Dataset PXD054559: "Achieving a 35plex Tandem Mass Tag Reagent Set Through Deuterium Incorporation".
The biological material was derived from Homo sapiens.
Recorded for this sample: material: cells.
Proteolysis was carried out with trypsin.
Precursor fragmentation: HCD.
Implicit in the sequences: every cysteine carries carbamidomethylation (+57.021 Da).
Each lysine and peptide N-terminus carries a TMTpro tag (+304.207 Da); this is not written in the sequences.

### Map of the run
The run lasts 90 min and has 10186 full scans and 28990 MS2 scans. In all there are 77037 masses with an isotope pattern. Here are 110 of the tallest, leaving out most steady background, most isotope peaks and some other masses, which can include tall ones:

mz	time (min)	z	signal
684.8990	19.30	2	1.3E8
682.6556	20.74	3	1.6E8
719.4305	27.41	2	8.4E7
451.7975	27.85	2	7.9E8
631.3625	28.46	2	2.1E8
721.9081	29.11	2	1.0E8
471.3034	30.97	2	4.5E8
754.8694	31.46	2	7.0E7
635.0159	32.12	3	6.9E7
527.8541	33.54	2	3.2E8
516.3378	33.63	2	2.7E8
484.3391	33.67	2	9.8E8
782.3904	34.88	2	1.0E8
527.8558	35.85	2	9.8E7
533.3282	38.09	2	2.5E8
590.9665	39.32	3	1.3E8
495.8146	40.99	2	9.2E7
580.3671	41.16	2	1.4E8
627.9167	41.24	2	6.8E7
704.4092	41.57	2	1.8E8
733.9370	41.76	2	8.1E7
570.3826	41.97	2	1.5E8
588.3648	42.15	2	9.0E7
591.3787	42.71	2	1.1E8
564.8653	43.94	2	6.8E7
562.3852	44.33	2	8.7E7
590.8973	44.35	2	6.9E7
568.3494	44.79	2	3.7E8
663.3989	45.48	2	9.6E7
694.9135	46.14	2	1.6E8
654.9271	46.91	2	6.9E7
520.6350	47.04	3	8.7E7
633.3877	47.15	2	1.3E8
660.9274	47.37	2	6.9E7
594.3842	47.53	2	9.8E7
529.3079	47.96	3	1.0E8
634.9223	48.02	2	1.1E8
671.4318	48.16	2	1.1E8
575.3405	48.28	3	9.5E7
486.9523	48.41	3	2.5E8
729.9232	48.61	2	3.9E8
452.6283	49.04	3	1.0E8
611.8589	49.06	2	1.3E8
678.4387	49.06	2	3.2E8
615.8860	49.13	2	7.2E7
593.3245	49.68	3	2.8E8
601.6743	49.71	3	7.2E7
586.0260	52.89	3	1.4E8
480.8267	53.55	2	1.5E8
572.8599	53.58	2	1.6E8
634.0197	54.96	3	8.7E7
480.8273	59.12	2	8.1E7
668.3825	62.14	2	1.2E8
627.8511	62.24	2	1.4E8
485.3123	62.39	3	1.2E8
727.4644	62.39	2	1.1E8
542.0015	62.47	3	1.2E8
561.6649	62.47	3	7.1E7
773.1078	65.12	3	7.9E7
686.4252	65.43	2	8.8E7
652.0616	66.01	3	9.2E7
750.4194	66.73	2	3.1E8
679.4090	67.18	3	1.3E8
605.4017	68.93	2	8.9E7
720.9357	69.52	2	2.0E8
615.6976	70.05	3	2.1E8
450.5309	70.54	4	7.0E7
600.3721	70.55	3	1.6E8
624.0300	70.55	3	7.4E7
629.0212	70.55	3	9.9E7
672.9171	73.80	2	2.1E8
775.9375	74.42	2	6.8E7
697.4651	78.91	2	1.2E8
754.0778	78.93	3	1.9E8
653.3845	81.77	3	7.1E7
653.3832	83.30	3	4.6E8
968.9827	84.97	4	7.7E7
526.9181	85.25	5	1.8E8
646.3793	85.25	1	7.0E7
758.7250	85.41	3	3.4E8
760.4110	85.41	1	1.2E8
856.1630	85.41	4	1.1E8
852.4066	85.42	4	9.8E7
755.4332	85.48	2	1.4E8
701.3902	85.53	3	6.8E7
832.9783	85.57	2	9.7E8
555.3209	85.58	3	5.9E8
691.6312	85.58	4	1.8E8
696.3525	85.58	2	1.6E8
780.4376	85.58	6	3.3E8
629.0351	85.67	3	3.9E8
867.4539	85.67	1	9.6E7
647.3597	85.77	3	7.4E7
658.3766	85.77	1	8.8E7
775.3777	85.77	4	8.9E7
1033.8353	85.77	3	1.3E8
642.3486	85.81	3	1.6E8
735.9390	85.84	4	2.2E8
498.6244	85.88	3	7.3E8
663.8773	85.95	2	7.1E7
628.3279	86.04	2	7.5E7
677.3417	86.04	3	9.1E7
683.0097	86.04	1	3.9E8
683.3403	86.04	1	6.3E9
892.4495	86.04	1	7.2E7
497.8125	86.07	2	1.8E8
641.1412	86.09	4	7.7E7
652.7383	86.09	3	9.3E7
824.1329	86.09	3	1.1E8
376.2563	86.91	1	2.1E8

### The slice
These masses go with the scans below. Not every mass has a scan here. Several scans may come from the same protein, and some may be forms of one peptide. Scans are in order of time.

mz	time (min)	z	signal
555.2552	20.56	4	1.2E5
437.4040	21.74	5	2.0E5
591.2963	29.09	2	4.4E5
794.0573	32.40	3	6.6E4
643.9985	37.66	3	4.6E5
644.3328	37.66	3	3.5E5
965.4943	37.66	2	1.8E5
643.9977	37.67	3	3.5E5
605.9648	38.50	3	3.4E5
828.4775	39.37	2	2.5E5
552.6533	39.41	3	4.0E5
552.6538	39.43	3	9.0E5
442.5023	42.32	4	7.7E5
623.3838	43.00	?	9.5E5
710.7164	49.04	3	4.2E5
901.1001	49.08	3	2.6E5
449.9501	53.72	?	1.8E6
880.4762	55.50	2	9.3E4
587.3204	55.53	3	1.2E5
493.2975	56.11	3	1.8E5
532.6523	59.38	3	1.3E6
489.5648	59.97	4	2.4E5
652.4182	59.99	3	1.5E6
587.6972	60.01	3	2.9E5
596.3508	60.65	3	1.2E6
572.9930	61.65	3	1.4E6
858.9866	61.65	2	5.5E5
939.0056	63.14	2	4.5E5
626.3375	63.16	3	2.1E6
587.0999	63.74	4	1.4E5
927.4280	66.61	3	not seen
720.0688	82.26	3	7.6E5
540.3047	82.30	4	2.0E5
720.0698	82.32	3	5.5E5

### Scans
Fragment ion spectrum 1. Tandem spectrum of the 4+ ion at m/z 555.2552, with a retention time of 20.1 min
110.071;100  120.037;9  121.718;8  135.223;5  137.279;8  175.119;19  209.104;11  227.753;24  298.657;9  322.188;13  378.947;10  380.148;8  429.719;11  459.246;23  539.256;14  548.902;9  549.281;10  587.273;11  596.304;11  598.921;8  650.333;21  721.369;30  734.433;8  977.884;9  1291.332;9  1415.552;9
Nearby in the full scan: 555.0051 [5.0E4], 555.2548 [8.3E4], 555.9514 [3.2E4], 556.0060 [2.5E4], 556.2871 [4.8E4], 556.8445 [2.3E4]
Fragment matches: imm. H = 110.071, y1 = 175.119, internal AH = 209.104, y4++ = 298.657, y2 = 322.188, b5++ = 429.719, y3 = 459.246, b8++ = 587.273, y4 = 596.304, b3 = 650.333, b4 = 721.369
Suggested sequence: SEEAHAEDSVM(ox)DHHFR with an M+1 precursor
Confidence: 0.99
Runners-up: n/a
Protein: SERPINE1 mRNA-binding protein 1 (SERBP1, Q8NC51)

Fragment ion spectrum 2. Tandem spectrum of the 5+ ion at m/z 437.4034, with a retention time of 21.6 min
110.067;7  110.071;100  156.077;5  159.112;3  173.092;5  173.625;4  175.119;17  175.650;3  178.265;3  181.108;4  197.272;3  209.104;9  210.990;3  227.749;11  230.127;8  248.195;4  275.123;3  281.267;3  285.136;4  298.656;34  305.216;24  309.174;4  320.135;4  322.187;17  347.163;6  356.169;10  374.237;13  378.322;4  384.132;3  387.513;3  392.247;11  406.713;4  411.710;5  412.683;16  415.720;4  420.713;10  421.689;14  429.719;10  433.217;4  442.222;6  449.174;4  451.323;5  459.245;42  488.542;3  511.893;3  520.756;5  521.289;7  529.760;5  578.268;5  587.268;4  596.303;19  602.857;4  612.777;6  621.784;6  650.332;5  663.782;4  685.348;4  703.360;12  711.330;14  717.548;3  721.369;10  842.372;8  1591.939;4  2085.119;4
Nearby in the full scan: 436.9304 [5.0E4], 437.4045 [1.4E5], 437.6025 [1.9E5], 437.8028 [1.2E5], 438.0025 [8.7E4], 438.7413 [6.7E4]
Fragment matches: imm. H = 110.071, y1 = 175.119, internal AH-CO = 181.108, internal AH = 209.104, y3++ = 230.127, internal HH = 275.123, internal HF = 285.136, y4++ = 298.656, tag ion = 305.216, y2 = 322.187, y5-H2O++ = 347.163, y5++ = 356.169, internal MDH = 384.132, b1 = 392.247, y6-H2O++ = 412.683, b5-H2O++ = 420.713, y6++ = 421.689, b5++ = 429.719, y3-NH3 = 442.222, y3 = 459.245, y13+++ = 511.893, b7-H2O++ = 520.756, b2 = 521.289, b7++ = 529.760, b8-H2O++ = 578.268, b8++ = 587.268, y4 = 596.303, b9-H2O++ = 612.777, b9++ = 621.784, b3 = 650.332, b4-H2O = 703.360, y5 = 711.330, b4 = 721.369, y6 = 842.372
Suggested sequence: SEEAHAEDS(-h2o)VMDHHFR
Confidence: 0.45
Runners-up: SEEAHAED(-h2o)SVMDHHFR (0.25); SEEAHAE(-h2o)DSVMDHHFR (0.20)
The doubt is over which residue is modified.
Protein: SERPINE1 mRNA-binding protein 1 (SERBP1, Q8NC51)

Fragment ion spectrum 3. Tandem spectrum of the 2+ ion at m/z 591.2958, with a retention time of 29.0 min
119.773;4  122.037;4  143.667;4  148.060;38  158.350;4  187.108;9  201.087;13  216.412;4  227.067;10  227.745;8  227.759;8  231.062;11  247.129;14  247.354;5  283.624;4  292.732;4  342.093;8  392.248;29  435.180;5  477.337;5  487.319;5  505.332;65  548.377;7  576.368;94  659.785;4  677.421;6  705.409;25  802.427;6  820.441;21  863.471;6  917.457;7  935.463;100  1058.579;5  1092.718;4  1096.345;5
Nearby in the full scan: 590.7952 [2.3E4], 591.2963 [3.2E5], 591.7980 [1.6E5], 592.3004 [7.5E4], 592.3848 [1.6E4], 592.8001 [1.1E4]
Fragment matches: y1 = 148.060, internal AE = 201.087, internal DD = 231.062, y2 = 247.129, b1 = 392.248, a2 = 477.337, b2-H2O = 487.319, b2 = 505.332, a3 = 548.377, b3 = 576.368, b4 = 705.409, b5-H2O = 802.427, b5 = 820.441, b6-H2O = 917.457, b6 = 935.463
Suggested sequence: SLAEDDVE
Confidence: 0.99
Runners-up: n/a
Protein: Mitochondrial import receptor subunit TOM20 homolog (TOMM20, Q15388)

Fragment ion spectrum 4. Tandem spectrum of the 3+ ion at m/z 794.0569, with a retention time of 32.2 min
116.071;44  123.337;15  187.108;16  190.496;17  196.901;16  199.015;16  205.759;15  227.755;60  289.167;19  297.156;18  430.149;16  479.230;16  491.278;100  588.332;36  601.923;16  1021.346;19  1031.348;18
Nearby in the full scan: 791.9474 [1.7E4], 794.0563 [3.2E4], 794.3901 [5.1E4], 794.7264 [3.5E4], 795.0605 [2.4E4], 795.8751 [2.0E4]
Fragment matches: y1 = 116.071, y2 = 187.108, internal QAP = 297.156, b2 = 491.278, b3 = 588.332
Suggested sequence: ADPPPEESQAPQAQTAAAEAP
Confidence: 0.60
Runners-up: none of these (0.40)
Protein: Protein Wiz (WIZ, O95785), if the peptide is right

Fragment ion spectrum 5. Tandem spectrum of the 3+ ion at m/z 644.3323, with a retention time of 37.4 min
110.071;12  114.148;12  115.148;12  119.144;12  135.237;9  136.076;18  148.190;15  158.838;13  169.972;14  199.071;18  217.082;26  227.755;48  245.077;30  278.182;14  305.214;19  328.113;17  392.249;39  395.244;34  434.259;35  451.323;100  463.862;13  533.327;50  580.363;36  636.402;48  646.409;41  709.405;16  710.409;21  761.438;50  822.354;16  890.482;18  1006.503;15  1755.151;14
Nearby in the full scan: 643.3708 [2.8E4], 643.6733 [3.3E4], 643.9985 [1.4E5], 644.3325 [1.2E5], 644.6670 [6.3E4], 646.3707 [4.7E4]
Fragment matches: internal DT-H2O = 199.071, internal DT = 217.082, internal DE = 245.077, tag ion = 305.214, b1 = 434.259, y1 = 451.323, b2 = 533.327, y2 = 580.363, b3 = 646.409, y3 = 709.405, y3 13C = 710.409, b4 = 761.438, b5 = 890.482
Suggested sequence: EVLDEDTDEEK with an M+1 precursor
Confidence: 0.99
Runners-up: n/a
Protein: Rab GTPase-activating protein 1 (RABGAP1, Q9Y3P9)

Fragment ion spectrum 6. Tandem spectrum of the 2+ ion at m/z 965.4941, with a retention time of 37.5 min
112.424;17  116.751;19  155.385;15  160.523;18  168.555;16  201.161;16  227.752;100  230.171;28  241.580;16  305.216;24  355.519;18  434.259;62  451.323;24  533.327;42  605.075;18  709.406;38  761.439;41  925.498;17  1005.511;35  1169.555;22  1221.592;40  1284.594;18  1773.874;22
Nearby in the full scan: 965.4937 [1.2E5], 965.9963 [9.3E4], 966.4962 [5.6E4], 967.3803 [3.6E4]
Fragment matches: tag ion = 305.216, b1 = 434.259, y1 = 451.323, b2 = 533.327, y3 = 709.406, b4 = 761.439, b6 = 1005.511, y7 = 1169.555, b8 = 1221.592, y8 = 1284.594
Suggested sequence: EVLDEDTDEEK
Confidence: 0.99
Runners-up: n/a
Protein: Rab GTPase-activating protein 1 (RABGAP1, Q9Y3P9)

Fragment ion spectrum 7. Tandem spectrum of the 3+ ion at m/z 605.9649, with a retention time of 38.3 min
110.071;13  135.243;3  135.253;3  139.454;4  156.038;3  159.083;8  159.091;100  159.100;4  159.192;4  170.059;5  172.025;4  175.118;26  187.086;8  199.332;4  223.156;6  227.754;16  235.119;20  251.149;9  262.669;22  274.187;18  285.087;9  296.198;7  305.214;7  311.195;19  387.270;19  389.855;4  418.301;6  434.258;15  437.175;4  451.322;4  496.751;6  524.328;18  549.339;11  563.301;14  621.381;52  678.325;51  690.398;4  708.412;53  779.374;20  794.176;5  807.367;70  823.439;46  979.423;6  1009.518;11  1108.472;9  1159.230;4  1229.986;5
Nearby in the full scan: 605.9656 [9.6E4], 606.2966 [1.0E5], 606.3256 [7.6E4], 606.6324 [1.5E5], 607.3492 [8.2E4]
Fragment matches: imm. H = 110.071, imm. W = 159.091, y1 = 175.118, internal HI-CO = 223.156, internal PH = 235.119, internal HI = 251.149, y4++ = 262.669, y2 = 274.187, tag ion = 305.214, y5++ = 311.195, y3 = 387.270, b1 = 434.258, internal DSPH = 437.175, y8-NH3++ = 496.751, y4 = 524.328, b2 = 563.301, y5 = 621.381, b3 = 678.325, y6-H2O = 690.398, y6 = 708.412, a4 = 779.374, b4 = 807.367, y7 = 823.439, y8 = 1009.518, b6 = 1108.472
Suggested sequence: EEDEWDSPHIVR
Confidence: 0.99
Runners-up: n/a
Protein: Prolyl 4-hydroxylase subunit alpha-2 (P4HA2, O15460)

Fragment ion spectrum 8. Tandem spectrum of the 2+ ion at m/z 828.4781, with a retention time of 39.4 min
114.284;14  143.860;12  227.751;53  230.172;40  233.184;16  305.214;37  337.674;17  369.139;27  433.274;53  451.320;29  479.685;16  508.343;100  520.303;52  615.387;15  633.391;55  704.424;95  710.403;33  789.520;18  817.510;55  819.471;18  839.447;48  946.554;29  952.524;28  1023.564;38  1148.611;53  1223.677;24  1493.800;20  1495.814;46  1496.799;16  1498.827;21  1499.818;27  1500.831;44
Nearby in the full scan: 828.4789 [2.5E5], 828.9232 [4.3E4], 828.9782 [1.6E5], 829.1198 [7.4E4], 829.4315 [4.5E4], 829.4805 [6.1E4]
Fragment matches: tag ion = 305.214, b1 = 433.274, y1 = 451.320, y2 = 508.343, b2 = 520.303, b3-H2O = 615.387, b3 = 633.391, b4 = 704.424, y4 = 710.403, a5 = 789.520, b5 = 817.510, precursor-H2O++ = 819.471, y5 = 839.447, b6 = 946.554, y6 = 952.524, y7 = 1023.564, b8 = 1148.611, y9 = 1223.677
Suggested sequence: QSLAIESDGK
Confidence: 0.99
Runners-up: n/a
Protein: Phosphatidylcholine transfer protein (PCTP, Q9UKL6)

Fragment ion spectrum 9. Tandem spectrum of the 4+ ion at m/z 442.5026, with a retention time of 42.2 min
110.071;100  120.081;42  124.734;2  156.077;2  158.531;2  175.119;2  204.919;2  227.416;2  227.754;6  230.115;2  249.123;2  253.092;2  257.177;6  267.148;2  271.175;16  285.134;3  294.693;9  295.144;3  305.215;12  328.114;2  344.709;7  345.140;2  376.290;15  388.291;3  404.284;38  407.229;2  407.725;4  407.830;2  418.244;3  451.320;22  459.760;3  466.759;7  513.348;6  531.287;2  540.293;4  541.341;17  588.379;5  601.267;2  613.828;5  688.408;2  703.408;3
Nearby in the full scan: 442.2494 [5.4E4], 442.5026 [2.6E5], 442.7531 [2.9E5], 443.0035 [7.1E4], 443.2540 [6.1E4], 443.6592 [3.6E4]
Fragment matches: imm. H = 110.071, imm. F = 120.081, internal TQ = 230.115, internal FT = 249.123, internal DH = 253.092, internal FF-CO = 267.148, b2++ = 271.175, internal HF = 285.134, y2++ = 294.693, internal FF = 295.144, tag ion = 305.215, b3++ = 344.709, internal TQD = 345.140, a1 = 376.290, b1 = 404.284, y4-H2O++ = 407.229, y4-NH3++ = 407.725, b4++ = 418.244, y1 = 451.320, b5-H2O++ = 459.760, y5++ = 466.759, a2 = 513.348, y6-H2O++ = 531.287, y6++ = 540.293, b2 = 541.341, y2 = 588.379, y7++ = 613.828, b3 = 688.408, y3 = 703.408
Suggested sequence: VHFFTQDHK
Confidence: 0.99
Runners-up: n/a
Protein: Protein phosphatase 1A (PPM1A, P35813)

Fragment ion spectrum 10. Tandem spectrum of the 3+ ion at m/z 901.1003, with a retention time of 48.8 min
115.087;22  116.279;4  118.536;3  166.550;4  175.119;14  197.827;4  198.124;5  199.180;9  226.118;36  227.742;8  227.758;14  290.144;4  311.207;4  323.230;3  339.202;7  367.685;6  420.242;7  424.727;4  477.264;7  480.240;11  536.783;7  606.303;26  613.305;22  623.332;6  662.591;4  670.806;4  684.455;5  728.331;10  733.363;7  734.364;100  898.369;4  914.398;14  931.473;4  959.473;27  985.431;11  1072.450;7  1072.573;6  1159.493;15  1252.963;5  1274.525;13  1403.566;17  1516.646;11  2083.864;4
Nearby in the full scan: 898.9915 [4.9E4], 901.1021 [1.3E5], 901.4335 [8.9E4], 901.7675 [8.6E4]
Fragment matches: y1 = 175.119, internal QP-CO = 198.124, internal QP = 226.118, y2 = 290.144, internal PQI = 339.202, b1 = 420.242, b2 = 477.264, b3 = 606.303, y5 = 613.305, y6 = 728.331, b4 = 734.364, y8 = 914.398, b6 = 959.473, y9 = 985.431, y11 = 1159.493, y12 = 1274.525, y13 = 1403.566, y14 = 1516.646
Suggested sequence: DGEQPQILLEDSSAGEDSVHDR
Confidence: 0.99
Runners-up: n/a
Protein: Ubiquitin carboxyl-terminal hydrolase 47 (USP47, Q96K76)

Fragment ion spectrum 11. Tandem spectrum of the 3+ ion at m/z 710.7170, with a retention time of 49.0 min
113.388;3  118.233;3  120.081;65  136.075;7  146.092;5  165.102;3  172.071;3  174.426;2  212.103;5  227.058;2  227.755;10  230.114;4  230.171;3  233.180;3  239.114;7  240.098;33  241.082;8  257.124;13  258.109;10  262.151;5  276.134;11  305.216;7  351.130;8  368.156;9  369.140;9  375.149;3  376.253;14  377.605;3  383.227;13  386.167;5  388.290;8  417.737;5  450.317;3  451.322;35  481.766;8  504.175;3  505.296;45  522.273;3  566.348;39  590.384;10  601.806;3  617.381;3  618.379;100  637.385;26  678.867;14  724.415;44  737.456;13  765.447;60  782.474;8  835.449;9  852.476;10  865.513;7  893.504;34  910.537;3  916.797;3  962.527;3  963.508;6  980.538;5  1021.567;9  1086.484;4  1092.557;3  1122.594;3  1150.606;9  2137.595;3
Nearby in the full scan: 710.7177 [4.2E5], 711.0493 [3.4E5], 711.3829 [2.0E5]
Fragment matches: imm. F = 120.081, internal QE-CO = 230.114, internal QE-H2O = 240.098, internal QQ = 257.124, internal QE = 258.109, internal FQ = 276.134, tag ion = 305.216, internal QQE-H2O = 368.156, b1 = 376.253, internal QQE = 386.167, y5-H2O++ = 417.737, y1 = 451.322, y6-H2O++ = 481.766, b2 = 505.296, y2 = 566.348, a3 = 590.384, b3 = 618.379, y3 = 637.385, y4 = 724.415, a4 = 737.456, b4 = 765.447, y5-NH3 = 835.449, y5 = 852.476, a5 = 865.513, b5 = 893.504, y6-H2O = 962.527, y6-NH3 = 963.508, y6 = 980.538, b6 = 1021.567, y7-NH3 = 1092.557, b7 = 1150.606
Suggested sequence: AELFQQEQQSADK
Confidence: 0.99
Runners-up: n/a
Protein: Death-inducer obliterator 1 (DIDO1, Q9BTC0)

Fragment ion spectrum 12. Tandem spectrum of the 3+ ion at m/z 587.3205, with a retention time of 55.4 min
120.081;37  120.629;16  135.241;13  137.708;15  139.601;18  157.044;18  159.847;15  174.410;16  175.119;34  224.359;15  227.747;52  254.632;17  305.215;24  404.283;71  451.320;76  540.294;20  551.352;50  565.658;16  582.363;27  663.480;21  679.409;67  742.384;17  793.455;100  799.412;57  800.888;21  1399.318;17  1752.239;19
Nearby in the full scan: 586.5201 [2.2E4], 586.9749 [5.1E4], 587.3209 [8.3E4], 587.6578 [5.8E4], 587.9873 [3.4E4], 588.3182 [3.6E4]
Fragment matches: imm. F = 120.081, tag ion = 305.215, b1 = 404.283, y1 = 451.320, b2 = 551.352, y2 = 582.363, b3 = 679.409, y3 = 742.384, b4 = 793.455, y4 = 799.412
Suggested sequence: VFQNPAGCMK
Confidence: 0.99
Runners-up: n/a
Protein: ADP-ribosylation factor-binding protein GGA2 (GGA2, Q9UJY4)

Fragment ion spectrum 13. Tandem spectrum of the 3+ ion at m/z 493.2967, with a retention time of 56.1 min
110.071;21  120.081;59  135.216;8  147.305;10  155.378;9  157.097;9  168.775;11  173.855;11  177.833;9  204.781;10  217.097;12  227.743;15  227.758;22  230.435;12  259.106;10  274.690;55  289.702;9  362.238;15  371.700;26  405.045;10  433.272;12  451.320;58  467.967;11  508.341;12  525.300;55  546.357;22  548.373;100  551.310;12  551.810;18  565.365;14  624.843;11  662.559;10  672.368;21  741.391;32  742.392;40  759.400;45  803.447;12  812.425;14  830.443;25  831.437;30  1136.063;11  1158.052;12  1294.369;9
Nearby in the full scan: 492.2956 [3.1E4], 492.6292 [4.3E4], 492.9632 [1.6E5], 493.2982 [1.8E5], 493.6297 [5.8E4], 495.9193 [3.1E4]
Fragment matches: imm. F = 120.081, y2++ = 274.690, b1 = 362.238, y1 = 451.320, b2 = 525.300, y2 = 548.373, b3 = 672.368, b4-H2O = 741.391, b4-H2O 13C = 742.392, b4 = 759.400, b5-H2O = 812.425, b5 = 830.443
Suggested sequence: GYFSAVPK with an M+1 precursor
Confidence: 0.99
Runners-up: n/a
Protein: Rab GTPase-activating protein 1 (RABGAP1, Q9Y3P9)

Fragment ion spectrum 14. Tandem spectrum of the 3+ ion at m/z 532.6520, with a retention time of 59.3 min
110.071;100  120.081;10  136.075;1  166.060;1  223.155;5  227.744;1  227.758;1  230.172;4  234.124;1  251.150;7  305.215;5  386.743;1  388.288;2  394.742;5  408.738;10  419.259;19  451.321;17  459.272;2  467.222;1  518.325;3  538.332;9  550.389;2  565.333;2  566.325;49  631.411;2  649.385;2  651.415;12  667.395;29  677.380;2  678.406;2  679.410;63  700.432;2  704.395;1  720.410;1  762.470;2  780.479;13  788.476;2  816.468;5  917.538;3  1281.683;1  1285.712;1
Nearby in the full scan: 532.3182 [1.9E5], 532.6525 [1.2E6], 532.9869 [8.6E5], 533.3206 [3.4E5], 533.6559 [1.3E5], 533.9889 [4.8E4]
Fragment matches: imm. H = 110.071, imm. F = 120.081, internal LH-CO = 223.155, internal LH = 251.150, tag ion = 305.215, b4++ = 408.738, b1 = 419.259, y1 = 451.321, y5++ = 459.272, internal HLTD = 467.222, a2 = 538.332, b2 = 566.325, y3-H2O = 649.385, a3 = 651.415, y3 = 667.395, b3 = 679.410, y4-H2O = 762.470, y4 = 780.479, a4 = 788.476, b4 = 816.468, y5 = 917.538
Suggested sequence: NFLHLTDK
Confidence: 0.99
Runners-up: n/a
Protein: Ubiquitin carboxyl-terminal hydrolase 47 (USP47, Q96K76)

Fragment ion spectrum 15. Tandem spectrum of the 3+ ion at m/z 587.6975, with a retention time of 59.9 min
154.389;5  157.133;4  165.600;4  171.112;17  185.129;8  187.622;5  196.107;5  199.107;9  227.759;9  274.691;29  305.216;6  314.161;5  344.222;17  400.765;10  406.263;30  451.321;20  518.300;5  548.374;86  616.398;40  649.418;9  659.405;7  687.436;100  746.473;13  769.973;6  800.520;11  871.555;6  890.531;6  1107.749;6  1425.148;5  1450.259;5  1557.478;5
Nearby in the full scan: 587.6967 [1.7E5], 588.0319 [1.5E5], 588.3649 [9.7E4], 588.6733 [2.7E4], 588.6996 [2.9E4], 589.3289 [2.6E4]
Fragment matches: internal LA-CO = 157.133, internal PT-CO = 171.112, internal LA = 185.129, internal PT = 199.107, y2++ = 274.691, tag ion = 305.216, b1 = 406.263, y1 = 451.321, y2 = 548.374, b3 = 616.398, y3 = 649.418, b4 = 687.436, y4 = 746.473, b5 = 800.520, b6 = 871.555, y6 = 890.531
Suggested sequence: TPLALAGSPTPK
Confidence: 0.99
Runners-up: n/a
Protein: Protein Wiz (WIZ, O95785)

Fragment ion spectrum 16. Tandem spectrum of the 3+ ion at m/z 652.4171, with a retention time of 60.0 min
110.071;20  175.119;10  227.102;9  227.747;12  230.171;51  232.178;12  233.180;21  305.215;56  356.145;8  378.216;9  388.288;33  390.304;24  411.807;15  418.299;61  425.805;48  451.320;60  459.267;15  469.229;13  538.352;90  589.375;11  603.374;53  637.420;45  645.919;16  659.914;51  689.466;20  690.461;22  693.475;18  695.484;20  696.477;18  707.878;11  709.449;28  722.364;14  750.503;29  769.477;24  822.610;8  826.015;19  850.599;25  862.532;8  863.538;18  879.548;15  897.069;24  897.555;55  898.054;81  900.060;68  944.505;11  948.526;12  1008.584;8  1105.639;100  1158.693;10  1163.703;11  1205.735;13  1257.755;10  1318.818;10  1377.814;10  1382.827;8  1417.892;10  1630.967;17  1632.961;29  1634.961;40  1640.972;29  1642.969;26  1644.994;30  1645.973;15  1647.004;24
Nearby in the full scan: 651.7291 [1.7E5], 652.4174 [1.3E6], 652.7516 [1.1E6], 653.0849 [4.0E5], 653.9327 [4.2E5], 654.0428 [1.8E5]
Fragment matches: internal PE = 227.102, tag ion = 305.215, internal PEE = 356.145, a1 = 390.304, b1 = 418.299, b2++ = 425.805, y1 = 451.320, internal PEEL = 469.229, y2 = 538.352, b5++ = 603.374, y3 = 637.420, b6++ = 659.914, b7++ = 709.449, y4 = 750.503, y8++ = 769.477, a2 = 822.610, b2 = 850.599, y5 = 879.548, y6 = 1008.584, y7 = 1105.639, b5 = 1205.735, b6 = 1318.818, b7 = 1417.892
Suggested sequence: LKPEELVSK
Confidence: 0.99
Runners-up: n/a
Protein: Death-inducer obliterator 1 (DIDO1, Q9BTC0)

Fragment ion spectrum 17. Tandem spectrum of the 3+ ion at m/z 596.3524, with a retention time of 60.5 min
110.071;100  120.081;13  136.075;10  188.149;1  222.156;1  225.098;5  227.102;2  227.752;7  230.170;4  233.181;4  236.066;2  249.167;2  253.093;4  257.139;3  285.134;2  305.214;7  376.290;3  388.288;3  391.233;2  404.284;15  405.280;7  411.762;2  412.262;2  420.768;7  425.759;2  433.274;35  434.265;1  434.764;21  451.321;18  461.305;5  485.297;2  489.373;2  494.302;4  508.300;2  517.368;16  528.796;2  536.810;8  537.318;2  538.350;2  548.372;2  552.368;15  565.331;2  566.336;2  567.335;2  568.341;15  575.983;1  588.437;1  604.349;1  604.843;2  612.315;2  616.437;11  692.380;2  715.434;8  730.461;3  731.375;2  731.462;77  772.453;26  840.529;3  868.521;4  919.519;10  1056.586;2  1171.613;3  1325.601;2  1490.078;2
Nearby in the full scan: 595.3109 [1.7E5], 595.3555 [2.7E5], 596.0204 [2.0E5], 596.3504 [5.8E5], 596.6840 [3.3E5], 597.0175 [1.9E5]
Fragment matches: imm. H = 110.071, imm. F = 120.081, imm. Y = 136.075, internal DH-CO = 225.098, internal DH = 253.093, internal HF-CO = 257.139, internal HF = 285.134, tag ion = 305.214, a1 = 376.290, b1 = 404.284, b5-H2O++ = 425.759, b5++ = 434.764, y1 = 451.321, a2 = 489.373, b6++ = 508.300, b2 = 517.368, y6++ = 528.796, b7++ = 536.810, y2 = 552.368, a3 = 588.437, b3 = 616.437, y9++ = 692.380, y3 = 715.434, b4 = 731.462, y4 = 772.453, a5 = 840.529, b5 = 868.521, y5 = 919.519, y6 = 1056.586, y7 = 1171.613
Suggested sequence: VLVDHFGYTK
Confidence: 0.99
Runners-up: n/a
Protein: Apolipoprotein B-100 (APOB, P04114)

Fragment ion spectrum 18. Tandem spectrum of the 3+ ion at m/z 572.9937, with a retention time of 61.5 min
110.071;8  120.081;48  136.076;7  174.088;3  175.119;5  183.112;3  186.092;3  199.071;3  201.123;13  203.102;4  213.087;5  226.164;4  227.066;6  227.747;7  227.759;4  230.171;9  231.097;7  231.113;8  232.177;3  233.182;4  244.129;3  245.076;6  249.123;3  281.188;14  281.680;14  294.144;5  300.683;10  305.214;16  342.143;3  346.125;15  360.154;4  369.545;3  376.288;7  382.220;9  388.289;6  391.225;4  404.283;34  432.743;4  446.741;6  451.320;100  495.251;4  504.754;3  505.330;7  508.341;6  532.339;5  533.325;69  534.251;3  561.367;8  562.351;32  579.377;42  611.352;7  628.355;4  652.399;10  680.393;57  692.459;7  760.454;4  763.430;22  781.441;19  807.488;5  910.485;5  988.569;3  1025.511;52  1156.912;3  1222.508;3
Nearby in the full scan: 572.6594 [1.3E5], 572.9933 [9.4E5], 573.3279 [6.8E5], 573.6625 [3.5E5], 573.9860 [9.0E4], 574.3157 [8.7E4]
Fragment matches: imm. F = 120.081, internal TE-CO = 203.102, internal TE-H2O = 213.087, y1++ = 226.164, internal ED-H2O = 227.066, internal TE = 231.097, internal FT-H2O = 231.113, internal ED = 245.076, internal FT = 249.123, y2-NH3++ = 281.680, tag ion = 305.214, internal TED = 346.125, a1 = 376.288, b1 = 404.283, y1 = 451.320, a2 = 505.330, b2 = 533.325, y2-H2O = 561.367, y2-NH3 = 562.351, y2 = 579.377, a3 = 652.399, b3 = 680.393, y3 = 692.459, b4-H2O = 763.430, b4 = 781.441, y4 = 807.488, b5 = 910.485, b6 = 1025.511
Suggested sequence: VEFTEDLQK
Confidence: 0.99
Runners-up: n/a
Protein: Unconventional prefoldin RPB5 interactor 1 (URI1, O94763)

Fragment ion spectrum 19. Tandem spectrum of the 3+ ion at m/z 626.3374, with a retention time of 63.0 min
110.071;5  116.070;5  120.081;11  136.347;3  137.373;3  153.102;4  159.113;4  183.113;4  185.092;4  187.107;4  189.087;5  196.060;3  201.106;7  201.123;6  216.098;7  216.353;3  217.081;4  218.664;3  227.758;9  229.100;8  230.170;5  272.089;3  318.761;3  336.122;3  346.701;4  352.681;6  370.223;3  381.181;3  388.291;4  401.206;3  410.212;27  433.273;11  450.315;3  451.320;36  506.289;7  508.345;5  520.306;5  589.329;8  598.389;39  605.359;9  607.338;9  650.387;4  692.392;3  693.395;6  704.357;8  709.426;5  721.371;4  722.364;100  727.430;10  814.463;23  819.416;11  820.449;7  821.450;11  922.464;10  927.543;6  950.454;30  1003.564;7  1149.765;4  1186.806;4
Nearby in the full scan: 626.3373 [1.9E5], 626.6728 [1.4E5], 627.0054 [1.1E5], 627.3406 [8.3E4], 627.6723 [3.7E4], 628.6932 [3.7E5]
Fragment matches: imm. F = 120.081, internal LS-H2O = 183.113, internal SE-CO = 189.087, internal PM-CO = 201.106, internal LS = 201.123, internal SE = 217.081, internal PM = 229.100, b1 = 433.273, y1 = 451.320, b2 = 520.306, b3-H2O = 589.329, y2 = 598.389, b3 = 607.338, b4-H2O = 704.357, y3-H2O = 709.426, b4 = 722.364, y3 = 727.430, y4 = 814.463, b5 = 819.416, a6 = 922.464, y5 = 927.543, b6 = 950.454
Suggested sequence: QSSDPMLSEFK
Confidence: 0.99
Runners-up: n/a
Protein: Rho guanine nucleotide exchange factor 1 (ARHGEF1, Q92888)

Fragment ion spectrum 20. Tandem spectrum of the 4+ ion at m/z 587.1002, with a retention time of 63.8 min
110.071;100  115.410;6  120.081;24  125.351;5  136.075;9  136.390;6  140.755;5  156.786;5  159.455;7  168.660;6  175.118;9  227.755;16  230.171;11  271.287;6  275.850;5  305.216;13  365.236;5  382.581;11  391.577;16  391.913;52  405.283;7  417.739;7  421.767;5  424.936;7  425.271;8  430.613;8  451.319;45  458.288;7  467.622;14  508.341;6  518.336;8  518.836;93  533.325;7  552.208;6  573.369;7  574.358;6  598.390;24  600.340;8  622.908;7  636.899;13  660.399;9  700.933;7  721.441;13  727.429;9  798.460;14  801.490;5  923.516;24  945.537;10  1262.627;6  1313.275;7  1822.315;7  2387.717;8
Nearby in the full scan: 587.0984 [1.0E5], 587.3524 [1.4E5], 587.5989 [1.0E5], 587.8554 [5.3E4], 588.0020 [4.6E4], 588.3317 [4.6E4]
Fragment matches: imm. H = 110.071, imm. F = 120.081, tag ion = 305.216, b5+++ = 391.913, b6+++ = 424.936, b6+++ 13C = 425.271, y1 = 451.319, b7+++ = 467.622, b4++ = 518.836, y2 = 598.390, b6++ = 636.899, b7++ = 700.933, y3 = 727.429, y4 = 798.460, y5 = 945.537
Suggested sequence: AKLDHVQFAEFK
Confidence: 0.99
Runners-up: n/a
Protein: Lysine-specific demethylase RSBN1L (RSBN1L, Q6PCB5)

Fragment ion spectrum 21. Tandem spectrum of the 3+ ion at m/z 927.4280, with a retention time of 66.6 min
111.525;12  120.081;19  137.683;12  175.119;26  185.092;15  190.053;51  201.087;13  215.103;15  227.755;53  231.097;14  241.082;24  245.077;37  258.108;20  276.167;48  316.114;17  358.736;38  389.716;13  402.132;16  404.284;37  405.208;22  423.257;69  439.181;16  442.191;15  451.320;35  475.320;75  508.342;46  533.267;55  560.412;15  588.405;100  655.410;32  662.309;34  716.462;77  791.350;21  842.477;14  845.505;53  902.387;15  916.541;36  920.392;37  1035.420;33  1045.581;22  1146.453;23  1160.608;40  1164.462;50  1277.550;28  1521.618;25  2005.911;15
Fragment matches: y1 = 175.119, internal EA = 201.087, internal DV = 215.103, internal ET = 231.097, internal ED = 245.077, internal QE = 258.108, y2 = 276.167, internal AED = 316.114, b1 = 404.284, y3 = 405.208, b2 = 475.320, y5 = 533.267, a3 = 560.412, b3 = 588.405, y6 = 662.309, b4 = 716.462, y7 = 791.350, b5 = 845.505, y8-H2O = 902.387, b6 = 916.541, y8 = 920.392, y9 = 1035.420, b7 = 1045.581, y10-H2O = 1146.453, b8 = 1160.608, y10 = 1164.462, y11 = 1277.550, y13 = 1521.618
Suggested sequence: VAIQEAEDVDELEDEEEGAETR
Confidence: 0.90
Runners-up: n/a
Protein: La-related protein 6 (LARP6, Q9BRS8)

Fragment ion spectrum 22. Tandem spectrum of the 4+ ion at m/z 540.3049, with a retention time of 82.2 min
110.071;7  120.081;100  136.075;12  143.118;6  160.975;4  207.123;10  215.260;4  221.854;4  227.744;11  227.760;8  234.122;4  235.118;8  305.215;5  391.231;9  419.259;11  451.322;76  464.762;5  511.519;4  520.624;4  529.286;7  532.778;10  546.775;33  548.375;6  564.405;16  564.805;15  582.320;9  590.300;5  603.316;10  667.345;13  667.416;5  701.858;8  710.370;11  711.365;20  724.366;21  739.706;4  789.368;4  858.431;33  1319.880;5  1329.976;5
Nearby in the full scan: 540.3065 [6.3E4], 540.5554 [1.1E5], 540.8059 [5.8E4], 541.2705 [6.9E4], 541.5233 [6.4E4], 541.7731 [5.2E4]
Fragment matches: imm. H = 110.071, imm. F = 120.081, imm. Y = 136.075, internal PH-CO = 207.123, internal PH = 235.118, tag ion = 305.215, b1 = 419.259, y1 = 451.322, b6++ = 546.775, y2 = 564.405, b2 = 582.320, internal PHLQN = 590.300, b7++ = 603.316, b8++ = 667.345, b3 = 711.365, b9++ = 724.366, b4 = 858.431
Suggested sequence: NYEFPHLQNFIK
Confidence: 0.99
Runners-up: n/a
Protein: Bis(5'-adenosyl)-triphosphatase ENPP4 (ENPP4, Q9Y6X5)

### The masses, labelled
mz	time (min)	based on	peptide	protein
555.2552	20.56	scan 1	SEEAHAEDSVM(ox)DHHFR with an M+1 precursor	SERBP1
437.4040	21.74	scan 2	SEEAHAEDS(-h2o)VMDHHFR (site uncertain)	SERBP1
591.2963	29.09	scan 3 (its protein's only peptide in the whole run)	SLAEDDVE	TOMM20 (rests on one peptide)
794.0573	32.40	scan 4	ADPPPEESQAPQAQTAAAEAP (uncertain)	WIZ, if the peptide is right
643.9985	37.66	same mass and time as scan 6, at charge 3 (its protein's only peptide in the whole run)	EVLDEDTDEEK	RABGAP1 (rests on one peptide)
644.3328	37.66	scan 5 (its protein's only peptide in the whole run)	EVLDEDTDEEK with an M+1 precursor	RABGAP1 (rests on one peptide)
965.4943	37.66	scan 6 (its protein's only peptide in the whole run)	EVLDEDTDEEK	RABGAP1 (rests on one peptide)
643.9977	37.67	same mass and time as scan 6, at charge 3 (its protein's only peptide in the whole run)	EVLDEDTDEEK	RABGAP1 (rests on one peptide)
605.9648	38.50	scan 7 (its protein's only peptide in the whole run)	EEDEWDSPHIVR	P4HA2 (rests on one peptide)
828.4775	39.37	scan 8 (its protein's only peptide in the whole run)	QSLAIESDGK	PCTP (rests on one peptide)
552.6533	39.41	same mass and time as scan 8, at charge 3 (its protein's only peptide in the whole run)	QSLAIESDGK	PCTP (rests on one peptide)
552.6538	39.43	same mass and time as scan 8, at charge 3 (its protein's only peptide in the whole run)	QSLAIESDGK	PCTP (rests on one peptide)
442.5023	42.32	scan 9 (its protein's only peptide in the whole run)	VHFFTQDHK	PPM1A (rests on one peptide)
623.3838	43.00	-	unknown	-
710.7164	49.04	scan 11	AELFQQEQQSADK	DIDO1
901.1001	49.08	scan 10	DGEQPQILLEDSSAGEDSVHDR	USP47
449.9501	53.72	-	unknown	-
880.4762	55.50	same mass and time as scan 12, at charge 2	VFQNPAGCMK	GGA2
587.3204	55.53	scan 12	VFQNPAGCMK	GGA2
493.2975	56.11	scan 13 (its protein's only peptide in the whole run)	GYFSAVPK with an M+1 precursor	RABGAP1 (rests on one peptide)
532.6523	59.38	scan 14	NFLHLTDK	USP47
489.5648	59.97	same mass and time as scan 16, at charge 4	LKPEELVSK	DIDO1
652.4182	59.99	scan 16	LKPEELVSK	DIDO1
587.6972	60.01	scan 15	TPLALAGSPTPK	WIZ
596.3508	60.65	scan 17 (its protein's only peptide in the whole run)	VLVDHFGYTK	APOB (rests on one peptide)
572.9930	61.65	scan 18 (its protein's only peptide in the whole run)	VEFTEDLQK	URI1 (rests on one peptide)
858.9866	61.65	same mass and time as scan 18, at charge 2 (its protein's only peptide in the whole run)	VEFTEDLQK	URI1 (rests on one peptide)
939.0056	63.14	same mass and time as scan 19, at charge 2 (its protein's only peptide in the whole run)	QSSDPMLSEFK	ARHGEF1 (rests on one peptide)
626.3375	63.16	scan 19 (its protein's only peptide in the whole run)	QSSDPMLSEFK	ARHGEF1 (rests on one peptide)
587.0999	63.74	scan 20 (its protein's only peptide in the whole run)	AKLDHVQFAEFK	RSBN1L (rests on one peptide)
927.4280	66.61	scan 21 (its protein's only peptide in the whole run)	VAIQEAEDVDELEDEEEGAETR	LARP6 (rests on one peptide)
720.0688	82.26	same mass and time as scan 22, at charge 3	NYEFPHLQNFIK	ENPP4
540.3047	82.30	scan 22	NYEFPHLQNFIK	ENPP4
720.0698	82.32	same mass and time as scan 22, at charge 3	NYEFPHLQNFIK	ENPP4

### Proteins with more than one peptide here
- Scans 5, 6 and 13: 2 peptides of Rab GTPase-activating protein 1 (RABGAP1, Q9Y3P9). These scans cover residues 305-312 and 990-1000 of its 1069 residues.
- Scans 10 and 14: 2 peptides of Ubiquitin carboxyl-terminal hydrolase 47 (USP47, Q96K76). These scans cover residues 123-152 of its 1375 residues.
- Scans 11 and 16: 2 peptides of Death-inducer obliterator 1 (DIDO1, Q9BTC0). These scans cover residues 757-765 and 1532-1544 of its 2240 residues.